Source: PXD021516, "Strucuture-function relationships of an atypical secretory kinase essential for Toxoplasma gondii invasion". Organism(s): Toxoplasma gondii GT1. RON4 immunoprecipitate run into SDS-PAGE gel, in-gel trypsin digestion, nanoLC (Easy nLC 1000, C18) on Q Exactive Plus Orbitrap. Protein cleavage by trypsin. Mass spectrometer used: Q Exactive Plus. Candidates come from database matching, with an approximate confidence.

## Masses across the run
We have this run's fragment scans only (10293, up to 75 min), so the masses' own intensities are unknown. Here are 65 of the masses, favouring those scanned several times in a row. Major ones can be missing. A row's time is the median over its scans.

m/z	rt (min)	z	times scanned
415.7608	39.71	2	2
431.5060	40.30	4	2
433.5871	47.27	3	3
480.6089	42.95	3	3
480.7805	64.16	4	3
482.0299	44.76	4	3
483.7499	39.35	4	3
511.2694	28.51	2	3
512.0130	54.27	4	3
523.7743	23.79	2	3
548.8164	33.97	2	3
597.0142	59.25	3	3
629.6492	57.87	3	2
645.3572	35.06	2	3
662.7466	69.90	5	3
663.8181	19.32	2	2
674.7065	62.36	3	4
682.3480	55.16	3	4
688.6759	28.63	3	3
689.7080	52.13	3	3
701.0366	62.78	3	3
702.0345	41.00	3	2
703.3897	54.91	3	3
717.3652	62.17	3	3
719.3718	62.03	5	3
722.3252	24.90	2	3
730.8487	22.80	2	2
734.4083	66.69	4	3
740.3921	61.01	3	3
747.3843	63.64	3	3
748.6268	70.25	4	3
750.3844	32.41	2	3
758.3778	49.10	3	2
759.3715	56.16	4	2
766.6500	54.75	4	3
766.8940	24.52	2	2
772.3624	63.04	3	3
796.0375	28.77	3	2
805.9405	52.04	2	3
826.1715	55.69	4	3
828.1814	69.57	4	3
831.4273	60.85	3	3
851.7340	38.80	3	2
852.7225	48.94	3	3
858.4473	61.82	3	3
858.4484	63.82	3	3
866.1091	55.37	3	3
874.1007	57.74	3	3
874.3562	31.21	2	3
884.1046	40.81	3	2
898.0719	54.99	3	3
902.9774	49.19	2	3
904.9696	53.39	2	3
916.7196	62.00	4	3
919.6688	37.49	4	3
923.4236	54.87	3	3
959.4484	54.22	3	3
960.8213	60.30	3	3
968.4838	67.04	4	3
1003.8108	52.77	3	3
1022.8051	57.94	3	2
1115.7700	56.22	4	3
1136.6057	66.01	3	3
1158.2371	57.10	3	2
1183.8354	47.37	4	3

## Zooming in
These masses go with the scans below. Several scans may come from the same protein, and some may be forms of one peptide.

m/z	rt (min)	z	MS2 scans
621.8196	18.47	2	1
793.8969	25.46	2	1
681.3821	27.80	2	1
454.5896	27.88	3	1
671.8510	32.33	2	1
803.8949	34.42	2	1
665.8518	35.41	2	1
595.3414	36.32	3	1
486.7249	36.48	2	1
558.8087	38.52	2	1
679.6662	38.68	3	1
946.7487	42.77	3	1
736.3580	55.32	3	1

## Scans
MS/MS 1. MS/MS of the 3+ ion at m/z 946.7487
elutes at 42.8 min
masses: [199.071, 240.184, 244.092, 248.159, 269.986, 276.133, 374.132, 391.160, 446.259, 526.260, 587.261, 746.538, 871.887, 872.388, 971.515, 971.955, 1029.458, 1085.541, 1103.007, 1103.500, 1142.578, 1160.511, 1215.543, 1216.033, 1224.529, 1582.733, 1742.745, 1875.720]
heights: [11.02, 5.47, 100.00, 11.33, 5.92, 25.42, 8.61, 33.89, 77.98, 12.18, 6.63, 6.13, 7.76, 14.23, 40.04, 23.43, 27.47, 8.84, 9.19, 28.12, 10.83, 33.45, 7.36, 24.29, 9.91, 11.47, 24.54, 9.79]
Annotation:
b3 244.092
y2 248.159
int FQ 276.133
b4 391.160
y4 446.259
int PANKD 526.260
y15++ 871.887
y15++ isotope 872.388
y9 971.515
y17++ 971.955
y18++ 1029.458
y10 1085.541
y19++ 1103.007
y11 1142.578
y20++ 1160.511
y21-H2O++ 1215.543
y21-NH3++ 1216.033
y21++ 1224.529
y14 1582.733
Rank 1: DGAFQDFDTVC(cam)YNYGNPANKDPTTK (confidence 0.99)
Protein: P-type sodium-transporting ATPase4 (TGGT1_278660, S7UZZ0)

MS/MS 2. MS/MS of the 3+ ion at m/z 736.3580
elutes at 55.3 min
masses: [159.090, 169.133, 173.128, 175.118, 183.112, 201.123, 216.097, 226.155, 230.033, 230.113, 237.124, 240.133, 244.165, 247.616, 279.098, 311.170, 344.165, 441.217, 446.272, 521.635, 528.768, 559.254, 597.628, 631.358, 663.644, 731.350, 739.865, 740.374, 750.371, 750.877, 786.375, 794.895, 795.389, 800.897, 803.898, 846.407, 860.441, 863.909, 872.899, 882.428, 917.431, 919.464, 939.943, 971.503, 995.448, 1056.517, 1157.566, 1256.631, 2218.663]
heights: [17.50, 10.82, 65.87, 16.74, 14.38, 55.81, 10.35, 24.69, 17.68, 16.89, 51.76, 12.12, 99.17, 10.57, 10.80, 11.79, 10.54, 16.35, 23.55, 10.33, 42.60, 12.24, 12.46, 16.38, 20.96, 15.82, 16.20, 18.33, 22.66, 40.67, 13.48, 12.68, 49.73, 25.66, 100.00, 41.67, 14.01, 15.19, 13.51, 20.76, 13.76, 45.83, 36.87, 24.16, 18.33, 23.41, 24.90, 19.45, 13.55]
Annotation:
imm W 159.090
a2 173.128
b2-H2O 183.112
b2 201.123
y2-H2O 226.155
int TQ 230.113
y2 244.165
int DY 279.098
b3-H2O 311.170
y8++ 528.768
y12++ 750.371
y12++ isotope 750.877
y13++ 800.897
y14++ 882.428
y7 919.464
y15++ 939.943
y16-NH3++ 995.448
y8 1056.517
y9 1157.566
y10 1256.631
Rank 1: VTQDYTGWVTHIDFWNPK (confidence 0.99)
Protein: P-type sodium-transporting ATPase4 (TGGT1_278660, S7UZZ0)

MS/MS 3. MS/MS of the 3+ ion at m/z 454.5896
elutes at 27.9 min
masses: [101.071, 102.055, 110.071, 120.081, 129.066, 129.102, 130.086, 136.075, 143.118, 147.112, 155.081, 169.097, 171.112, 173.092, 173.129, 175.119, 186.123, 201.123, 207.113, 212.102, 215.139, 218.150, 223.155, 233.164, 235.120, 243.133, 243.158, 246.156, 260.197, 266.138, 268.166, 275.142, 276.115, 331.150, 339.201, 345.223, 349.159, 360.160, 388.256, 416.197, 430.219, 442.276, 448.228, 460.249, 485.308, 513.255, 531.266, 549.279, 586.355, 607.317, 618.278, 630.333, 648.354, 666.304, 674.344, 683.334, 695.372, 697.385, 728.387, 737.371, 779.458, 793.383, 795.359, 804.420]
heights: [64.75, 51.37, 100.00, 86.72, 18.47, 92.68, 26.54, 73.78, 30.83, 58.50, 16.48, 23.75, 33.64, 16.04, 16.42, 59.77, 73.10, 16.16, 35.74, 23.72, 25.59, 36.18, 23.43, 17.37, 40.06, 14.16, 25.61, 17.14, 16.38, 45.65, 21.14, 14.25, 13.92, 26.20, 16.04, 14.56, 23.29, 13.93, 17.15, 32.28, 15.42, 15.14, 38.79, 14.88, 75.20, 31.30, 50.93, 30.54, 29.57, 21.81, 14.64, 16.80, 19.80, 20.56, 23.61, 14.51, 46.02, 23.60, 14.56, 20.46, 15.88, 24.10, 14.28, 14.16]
Annotation:
imm Q 101.071
imm H 110.071
y1-H2O 129.102
y1-NH3 130.086
y1 147.112
y2-NH3 201.123
y2 218.150
b2 235.120
y5++ 243.158
b5-H2O++ 266.138
int PGL 268.166
b5++ 275.142
b3-H2O 331.150
int PGLA 339.201
b3 349.159
y4 388.256
b4-H2O 430.219
b4 448.228
y5 485.308
b5-H2O 531.266
b5 549.279
y6 586.355
b6-H2O 630.333
y7-NH3 697.385
Rank 1: HPNVTVQTPGLAK (confidence 0.99)
Protein: P-type sodium-transporting ATPase4 (TGGT1_278660, S7UZZ0)

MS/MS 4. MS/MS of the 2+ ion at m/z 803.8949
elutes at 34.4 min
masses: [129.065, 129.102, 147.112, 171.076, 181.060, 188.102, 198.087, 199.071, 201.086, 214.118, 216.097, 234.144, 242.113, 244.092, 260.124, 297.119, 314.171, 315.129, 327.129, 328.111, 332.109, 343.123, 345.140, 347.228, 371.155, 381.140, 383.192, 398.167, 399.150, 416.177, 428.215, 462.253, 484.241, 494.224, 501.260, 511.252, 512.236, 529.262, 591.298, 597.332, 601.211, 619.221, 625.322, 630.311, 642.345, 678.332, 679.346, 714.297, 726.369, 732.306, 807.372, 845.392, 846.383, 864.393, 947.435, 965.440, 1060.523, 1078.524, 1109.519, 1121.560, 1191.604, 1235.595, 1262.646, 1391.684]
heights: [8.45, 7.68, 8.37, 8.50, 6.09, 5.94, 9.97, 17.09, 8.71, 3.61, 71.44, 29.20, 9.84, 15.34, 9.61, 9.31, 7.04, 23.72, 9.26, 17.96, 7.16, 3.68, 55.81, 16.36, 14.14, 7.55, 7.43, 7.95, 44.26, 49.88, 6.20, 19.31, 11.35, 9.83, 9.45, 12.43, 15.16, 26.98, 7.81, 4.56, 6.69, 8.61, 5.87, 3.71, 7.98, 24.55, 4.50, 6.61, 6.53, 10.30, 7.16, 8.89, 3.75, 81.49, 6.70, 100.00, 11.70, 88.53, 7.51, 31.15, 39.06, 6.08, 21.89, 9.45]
Annotation:
y1-H2O 129.102
y1 147.112
a2 188.102
b2-H2O 198.087
b2-NH3 199.071
int EA 201.086
b2 216.097
y2 234.144
int NE 244.092
int NEA-H2O 297.119
int EAL 314.171
int NEA 315.129
b3-H2O 327.129
b3-NH3 328.111
int SED 332.109
b3 345.140
y3 347.228
b4-H2O 398.167
b4-NH3 399.150
b4 416.177
int NEAL 428.215
y4 462.253
b5-H2O 511.252
b5-NH3 512.236
b5 529.262
y5 591.298
b6-NH3 625.322
b6 642.345
y6 678.332
b7-NH3 726.369
y7 807.372
y8-H2O 846.383
y8 864.393
y9-H2O 947.435
y9 965.440
y10-H2O 1060.523
y10 1078.524
y11 1191.604
y12 1262.646
y13 1391.684
Rank 1: TNEALLTGESEDISK (confidence 0.98)
Protein: P-type sodium-transporting ATPase4 (TGGT1_278660, S7UZZ0)

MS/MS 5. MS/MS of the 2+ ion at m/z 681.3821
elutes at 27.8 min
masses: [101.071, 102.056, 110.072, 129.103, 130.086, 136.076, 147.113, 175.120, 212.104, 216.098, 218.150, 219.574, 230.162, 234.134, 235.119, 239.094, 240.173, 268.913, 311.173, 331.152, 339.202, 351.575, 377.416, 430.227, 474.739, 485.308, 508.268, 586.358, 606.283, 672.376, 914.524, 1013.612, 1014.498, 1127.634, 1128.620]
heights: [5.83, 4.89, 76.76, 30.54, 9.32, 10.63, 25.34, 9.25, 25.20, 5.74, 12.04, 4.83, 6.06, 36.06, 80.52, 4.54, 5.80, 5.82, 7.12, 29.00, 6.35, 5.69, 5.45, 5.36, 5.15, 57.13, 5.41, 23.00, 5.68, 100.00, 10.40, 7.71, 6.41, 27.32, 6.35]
Same neutral mass as scan 3, at another charge and at about the same time. Recurring here: that scan's b2, y1, y2, y5 and y6.
Annotation:
imm Q 101.071
imm H 110.072
y1-H2O 129.103
y1-NH3 130.086
y1 147.113
int PN 212.104
y2 218.150
b2 235.119
int PNV 311.173
b3-H2O 331.152
int PGLA 339.202
b4-H2O 430.227
y5 485.308
y6 586.358
parent-H2O++ 672.376
y9 914.524
y10 1013.612
b10-NH3 1014.498
y11 1127.634
Rank 1: HPNVTVQTPGLAK (confidence 0.99)
Protein: P-type sodium-transporting ATPase4 (TGGT1_278660, S7UZZ0)

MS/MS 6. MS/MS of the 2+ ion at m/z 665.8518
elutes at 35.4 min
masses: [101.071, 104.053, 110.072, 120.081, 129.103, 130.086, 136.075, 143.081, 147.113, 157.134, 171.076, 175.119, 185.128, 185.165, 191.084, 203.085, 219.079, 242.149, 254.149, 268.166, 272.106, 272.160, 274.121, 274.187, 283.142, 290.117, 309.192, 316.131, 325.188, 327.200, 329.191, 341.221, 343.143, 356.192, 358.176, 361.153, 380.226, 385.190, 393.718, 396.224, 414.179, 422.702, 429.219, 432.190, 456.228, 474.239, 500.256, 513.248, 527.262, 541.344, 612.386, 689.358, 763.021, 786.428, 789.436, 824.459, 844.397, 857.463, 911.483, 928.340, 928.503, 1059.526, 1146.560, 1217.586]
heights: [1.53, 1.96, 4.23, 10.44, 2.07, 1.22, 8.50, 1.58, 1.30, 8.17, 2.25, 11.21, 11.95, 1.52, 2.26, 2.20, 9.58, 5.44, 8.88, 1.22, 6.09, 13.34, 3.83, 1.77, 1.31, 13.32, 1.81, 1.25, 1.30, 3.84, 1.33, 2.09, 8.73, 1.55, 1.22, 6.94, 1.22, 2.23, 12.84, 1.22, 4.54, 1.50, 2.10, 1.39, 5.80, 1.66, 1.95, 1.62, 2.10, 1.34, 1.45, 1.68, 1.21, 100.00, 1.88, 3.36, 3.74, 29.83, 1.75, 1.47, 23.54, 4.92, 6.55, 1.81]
Annotation:
imm M 104.053
int AA 143.081
a2 157.134
y1 175.119
b2 185.128
int SM-CO 191.084
int MA 203.085
int SM 219.079
b3-H2O 254.149
int ASM-H2O 272.106
b3 272.160
int MAA 274.121
y2 274.187
int ASM 290.117
int ASMA 361.153
b4-H2O 385.190
y7++ 393.718
int PGC(cam)V 414.179
b5-H2O 456.228
b5 474.239
int PGC(cam)VV 513.248
b6-H2O 527.262
y7 786.428
y8 857.463
y9-NH3 911.483
y9 928.503
Rank 1: LASMAAPGC(cam)VVVR (confidence 0.99)
Protein: P-type sodium-transporting ATPase4 (TGGT1_278660, S7UZZ0)

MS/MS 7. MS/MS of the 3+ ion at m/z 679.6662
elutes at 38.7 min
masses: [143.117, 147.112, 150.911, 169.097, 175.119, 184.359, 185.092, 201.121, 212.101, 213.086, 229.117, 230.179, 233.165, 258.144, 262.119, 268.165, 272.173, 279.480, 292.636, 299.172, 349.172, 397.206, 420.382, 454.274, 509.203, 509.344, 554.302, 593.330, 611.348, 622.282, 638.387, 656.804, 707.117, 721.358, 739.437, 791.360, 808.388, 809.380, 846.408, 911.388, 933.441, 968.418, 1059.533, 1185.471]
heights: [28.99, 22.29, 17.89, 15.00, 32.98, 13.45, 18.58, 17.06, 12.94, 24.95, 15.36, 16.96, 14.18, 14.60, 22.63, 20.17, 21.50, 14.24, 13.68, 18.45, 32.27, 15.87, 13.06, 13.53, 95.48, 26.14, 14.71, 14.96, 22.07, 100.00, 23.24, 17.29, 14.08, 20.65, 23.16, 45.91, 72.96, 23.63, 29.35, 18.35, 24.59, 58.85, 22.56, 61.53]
Annotation:
y1 147.112
int PA 169.097
int VE-CO 201.121
int VE 229.117
int PAV 268.165
y3 349.172
int PAVE 397.206
y4 509.203
b5 509.344
y5 622.282
b6 638.387
y6 721.358
b7 739.437
y7-NH3 791.360
y7 808.388
y8 968.418
y10 1185.471
Rank 1: KLPAVETLGC(cam)C(cam)SVIC(cam)SDK (confidence 0.99)
Protein: P-type sodium-transporting ATPase4 (TGGT1_278660, S7UZZ0)

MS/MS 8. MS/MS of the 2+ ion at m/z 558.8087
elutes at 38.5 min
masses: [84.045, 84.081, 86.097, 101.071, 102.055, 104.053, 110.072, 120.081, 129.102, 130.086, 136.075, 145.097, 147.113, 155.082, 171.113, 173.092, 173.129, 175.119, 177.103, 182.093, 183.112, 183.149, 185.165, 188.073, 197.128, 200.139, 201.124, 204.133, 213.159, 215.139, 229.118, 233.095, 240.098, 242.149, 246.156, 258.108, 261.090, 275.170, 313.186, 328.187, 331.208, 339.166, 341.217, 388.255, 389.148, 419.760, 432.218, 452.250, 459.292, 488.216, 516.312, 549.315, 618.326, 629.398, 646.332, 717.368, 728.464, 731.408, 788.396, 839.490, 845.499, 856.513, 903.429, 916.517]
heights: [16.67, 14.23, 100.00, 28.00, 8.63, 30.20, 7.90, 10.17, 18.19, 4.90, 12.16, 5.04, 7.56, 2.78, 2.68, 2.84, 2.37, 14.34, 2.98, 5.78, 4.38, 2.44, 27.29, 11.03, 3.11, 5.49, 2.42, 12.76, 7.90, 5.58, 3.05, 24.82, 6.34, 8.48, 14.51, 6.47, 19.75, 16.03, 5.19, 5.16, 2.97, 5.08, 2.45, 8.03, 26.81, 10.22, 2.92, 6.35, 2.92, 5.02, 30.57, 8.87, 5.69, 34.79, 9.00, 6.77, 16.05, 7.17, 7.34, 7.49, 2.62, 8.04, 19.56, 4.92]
Annotation:
imm E-H2O 84.045
imm K-NH3 84.081
imm L/I 86.097
imm Q 101.071
imm E 102.055
imm M 104.053
y1-H2O 129.102
y1-NH3 130.086
y1 147.113
int LG 171.113
int VL-CO 185.165
y2 204.133
int VL 213.159
a2 233.095
int EQ-H2O 240.098
int LGA 242.149
int EQ 258.108
b2 261.090
y3 275.170
int GALA 313.186
int QVL 341.217
y4 388.255
b3 389.148
y5 459.292
b4 488.216
y6 516.312
y7 629.398
y8 728.464
y9-NH3 839.490
Rank 1: MEQVLGALAGK (confidence 0.99)
Protein: P-type sodium-transporting ATPase4 (TGGT1_278660, S7UZZ0)

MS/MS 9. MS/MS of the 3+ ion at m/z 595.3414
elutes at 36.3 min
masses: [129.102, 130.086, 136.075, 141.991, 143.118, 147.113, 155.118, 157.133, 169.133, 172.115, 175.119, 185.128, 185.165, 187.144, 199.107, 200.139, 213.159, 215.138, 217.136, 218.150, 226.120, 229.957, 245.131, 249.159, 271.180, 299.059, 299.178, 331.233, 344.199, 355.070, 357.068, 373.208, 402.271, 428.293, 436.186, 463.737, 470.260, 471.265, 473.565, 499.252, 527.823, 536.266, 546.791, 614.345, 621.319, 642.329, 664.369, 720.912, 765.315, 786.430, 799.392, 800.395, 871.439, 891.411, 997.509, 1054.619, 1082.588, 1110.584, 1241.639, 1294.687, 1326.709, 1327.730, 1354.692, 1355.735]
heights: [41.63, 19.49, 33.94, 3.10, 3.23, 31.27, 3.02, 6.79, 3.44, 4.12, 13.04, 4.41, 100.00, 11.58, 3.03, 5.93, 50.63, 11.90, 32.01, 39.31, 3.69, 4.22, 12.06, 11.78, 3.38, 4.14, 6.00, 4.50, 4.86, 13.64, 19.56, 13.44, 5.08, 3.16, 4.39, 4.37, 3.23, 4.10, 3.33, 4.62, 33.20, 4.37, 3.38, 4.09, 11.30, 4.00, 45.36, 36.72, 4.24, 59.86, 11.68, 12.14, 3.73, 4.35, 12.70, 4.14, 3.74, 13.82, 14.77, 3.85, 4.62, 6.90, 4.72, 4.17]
Annotation:
y1-H2O 129.102
y1-NH3 130.086
y1 147.113
int AI-CO 157.133
int AI 185.128
a2 185.165
int IT-CO 187.144
int PT 199.107
y2-H2O 200.139
b2 213.159
int IT 215.138
int IM-CO 217.136
y2 218.150
int IM 245.131
y3 331.233
b3 344.199
y4 402.271
y10++ 527.823
y13++ 664.369
y14++ 720.912
y15++ 786.430
b9-NH3 997.509
y13 1327.730
Rank 1: VIMITGDQRPTAVAIAK (confidence 0.99)
Protein: P-type sodium-transporting ATPase4 (TGGT1_278660, S7UZZ0)

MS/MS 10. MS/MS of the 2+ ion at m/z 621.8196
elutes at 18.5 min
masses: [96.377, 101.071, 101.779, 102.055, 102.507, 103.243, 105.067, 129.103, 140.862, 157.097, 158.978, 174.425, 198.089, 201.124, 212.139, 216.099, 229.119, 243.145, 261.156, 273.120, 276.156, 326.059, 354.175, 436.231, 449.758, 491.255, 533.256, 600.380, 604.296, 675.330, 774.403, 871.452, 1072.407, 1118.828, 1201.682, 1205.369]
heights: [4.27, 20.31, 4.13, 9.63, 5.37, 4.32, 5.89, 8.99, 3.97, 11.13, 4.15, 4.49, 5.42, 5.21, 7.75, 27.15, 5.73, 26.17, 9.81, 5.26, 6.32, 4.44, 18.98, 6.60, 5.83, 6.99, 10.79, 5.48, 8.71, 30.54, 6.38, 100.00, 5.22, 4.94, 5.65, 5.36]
Annotation:
imm Q 101.071
imm E 102.055
a2 129.103
b2 157.097
int SQ-H2O 198.089
int SQ 216.099
int GSQ 273.120
y2 276.156
b4-H2O 354.175
y9++ 436.231
y10-H2O++ 491.255
y5 533.256
y6 604.296
y7 675.330
y8 774.403
y9 871.452
Rank 1: VGSQPVAAGAEEK (confidence 0.99)
Protein: P-type sodium-transporting ATPase4 (TGGT1_278660, S7UZZ0)

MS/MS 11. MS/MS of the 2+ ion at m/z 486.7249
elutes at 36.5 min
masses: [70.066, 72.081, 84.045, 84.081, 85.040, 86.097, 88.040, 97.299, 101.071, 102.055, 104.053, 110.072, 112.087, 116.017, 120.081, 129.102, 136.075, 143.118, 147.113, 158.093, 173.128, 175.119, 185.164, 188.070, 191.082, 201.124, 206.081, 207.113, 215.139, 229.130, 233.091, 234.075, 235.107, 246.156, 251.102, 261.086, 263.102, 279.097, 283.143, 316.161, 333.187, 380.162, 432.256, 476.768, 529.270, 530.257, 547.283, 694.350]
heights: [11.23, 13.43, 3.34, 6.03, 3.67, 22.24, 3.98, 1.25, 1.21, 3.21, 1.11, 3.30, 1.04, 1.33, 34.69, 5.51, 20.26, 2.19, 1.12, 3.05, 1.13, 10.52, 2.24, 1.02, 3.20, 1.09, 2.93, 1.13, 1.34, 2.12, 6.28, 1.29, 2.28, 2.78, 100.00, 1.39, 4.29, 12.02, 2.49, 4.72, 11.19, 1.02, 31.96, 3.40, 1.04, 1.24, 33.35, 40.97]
Annotation:
imm V 72.081
a1 88.040
imm R-NH3 112.087
imm F 120.081
imm Y 136.075
y1-NH3 158.093
y1 175.119
y2-NH3 229.130
int FD-CO 235.107
y2 246.156
a2 251.102
b2-H2O 261.086
int FD 263.102
b2 279.097
y3-NH3 316.161
y3 333.187
y4 432.256
y5-H2O 529.270
y5-NH3 530.257
y5 547.283
y6 694.350
Rank 1: DYFDVSAR (confidence 0.99)
Protein: P-type sodium-transporting ATPase4 (TGGT1_278660, S7UZZ0)

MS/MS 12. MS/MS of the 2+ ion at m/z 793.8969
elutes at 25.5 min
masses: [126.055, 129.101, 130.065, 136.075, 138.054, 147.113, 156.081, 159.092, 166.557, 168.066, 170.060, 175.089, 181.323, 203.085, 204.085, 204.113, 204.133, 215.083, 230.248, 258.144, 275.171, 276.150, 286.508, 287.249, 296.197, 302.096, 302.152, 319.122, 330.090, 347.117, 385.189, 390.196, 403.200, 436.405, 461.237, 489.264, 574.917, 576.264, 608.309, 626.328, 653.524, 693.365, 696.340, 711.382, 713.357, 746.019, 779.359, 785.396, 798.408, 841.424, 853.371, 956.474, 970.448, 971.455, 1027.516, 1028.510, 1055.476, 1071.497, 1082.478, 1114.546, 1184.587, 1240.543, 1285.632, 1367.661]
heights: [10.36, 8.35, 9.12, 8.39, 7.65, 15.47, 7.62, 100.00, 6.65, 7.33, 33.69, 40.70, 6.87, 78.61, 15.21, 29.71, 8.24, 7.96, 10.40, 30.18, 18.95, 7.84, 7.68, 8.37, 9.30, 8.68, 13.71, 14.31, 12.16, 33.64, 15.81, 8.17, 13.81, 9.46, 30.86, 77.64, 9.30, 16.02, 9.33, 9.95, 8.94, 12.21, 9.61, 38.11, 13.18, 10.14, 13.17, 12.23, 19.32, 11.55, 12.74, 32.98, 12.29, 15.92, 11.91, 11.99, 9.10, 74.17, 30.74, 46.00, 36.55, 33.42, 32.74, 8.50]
Annotation:
y1-H2O 129.101
y1 147.113
a2 175.089
b2 203.085
y2 204.133
b3 302.152
b4-H2O 385.189
b4 403.200
y5 489.264
y6-H2O 608.309
y6 626.328
y7-NH3 696.340
y7 713.357
y8 841.424
y9 970.448
y10 1071.497
y11 1184.587
y12 1285.632
y13-NH3 1367.661
Rank 1: MAVTLTEQSHPTSGK (confidence 0.99)
Protein: P-type sodium-transporting ATPase4 (TGGT1_278660, S7UZZ0)

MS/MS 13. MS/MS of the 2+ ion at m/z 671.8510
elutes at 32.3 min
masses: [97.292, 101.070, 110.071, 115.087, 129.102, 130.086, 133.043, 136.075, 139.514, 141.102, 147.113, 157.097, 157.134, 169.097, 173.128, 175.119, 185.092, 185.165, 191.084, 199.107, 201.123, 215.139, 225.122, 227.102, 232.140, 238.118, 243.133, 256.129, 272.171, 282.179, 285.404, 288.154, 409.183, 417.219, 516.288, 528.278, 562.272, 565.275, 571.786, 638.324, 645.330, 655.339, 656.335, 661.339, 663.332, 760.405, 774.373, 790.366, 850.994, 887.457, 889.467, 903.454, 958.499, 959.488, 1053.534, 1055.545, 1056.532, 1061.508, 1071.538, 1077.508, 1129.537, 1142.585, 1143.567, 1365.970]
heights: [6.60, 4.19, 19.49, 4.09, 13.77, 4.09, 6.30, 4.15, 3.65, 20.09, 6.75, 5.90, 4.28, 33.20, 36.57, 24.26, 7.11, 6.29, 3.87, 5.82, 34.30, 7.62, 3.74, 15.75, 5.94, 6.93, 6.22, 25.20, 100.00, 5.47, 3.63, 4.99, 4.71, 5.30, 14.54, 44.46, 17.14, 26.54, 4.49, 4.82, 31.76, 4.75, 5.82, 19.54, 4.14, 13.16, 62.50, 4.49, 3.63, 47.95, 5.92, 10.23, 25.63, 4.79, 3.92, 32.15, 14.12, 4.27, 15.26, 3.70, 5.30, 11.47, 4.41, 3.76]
Annotation:
imm Q 101.070
int PA-CO 141.102
int SP-CO 157.097
int PA 169.097
a2 173.128
y1 175.119
int SP 185.092
b2 201.123
int IE-CO 215.139
int IE-H2O 225.122
int SPA-H2O 238.118
int IE 243.133
int SPA 256.129
int PAI 282.179
b3 288.154
y3 417.219
y4 516.288
y9++ 528.278
y10++ 571.786
y5 645.330
parent-NH3++ 663.332
y6 774.373
y7 887.457
y8 958.499
y9 1055.545
y10 1142.585
Rank 1: SLSPAIEEVNQR (confidence 0.99)
Protein: Transmembrane protein (TGGT1_216770, S7ULY9)

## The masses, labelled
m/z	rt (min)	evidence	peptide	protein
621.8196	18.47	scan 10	VGSQPVAAGAEEK	P-type sodium-transporting ATPase4 (S7UZZ0)
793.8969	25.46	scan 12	MAVTLTEQSHPTSGK	P-type sodium-transporting ATPase4 (S7UZZ0)
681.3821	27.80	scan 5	HPNVTVQTPGLAK	P-type sodium-transporting ATPase4 (S7UZZ0)
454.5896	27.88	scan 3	HPNVTVQTPGLAK	P-type sodium-transporting ATPase4 (S7UZZ0)
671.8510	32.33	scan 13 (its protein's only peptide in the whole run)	SLSPAIEEVNQR	Transmembrane protein (S7ULY9) (rests on one peptide)
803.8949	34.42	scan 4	TNEALLTGESEDISK	P-type sodium-transporting ATPase4 (S7UZZ0)
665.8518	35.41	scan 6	LASMAAPGC(cam)VVVR	P-type sodium-transporting ATPase4 (S7UZZ0)
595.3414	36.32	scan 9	VIMITGDQRPTAVAIAK	P-type sodium-transporting ATPase4 (S7UZZ0)
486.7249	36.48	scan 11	DYFDVSAR	P-type sodium-transporting ATPase4 (S7UZZ0)
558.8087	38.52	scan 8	MEQVLGALAGK	P-type sodium-transporting ATPase4 (S7UZZ0)
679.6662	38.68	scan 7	KLPAVETLGC(cam)C(cam)SVIC(cam)SDK	P-type sodium-transporting ATPase4 (S7UZZ0)
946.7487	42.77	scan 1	DGAFQDFDTVC(cam)YNYGNPANKDPTTK	P-type sodium-transporting ATPase4 (S7UZZ0)
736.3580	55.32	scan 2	VTQDYTGWVTHIDFWNPK	P-type sodium-transporting ATPase4 (S7UZZ0)

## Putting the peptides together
- Scans 1, 2, 3, 4, 5, 6, 7, 8, 9, 10, 11 and 12: 11 peptides of P-type sodium-transporting ATPase4 (TGGT1_278660, S7UZZ0). These scans cover residues 46-58, 163-177, 286-298, 338-352, 496-513, 580-604, 837-853, 1125-1142, 1146-1169 and 1214-1221 of its 1338 residues.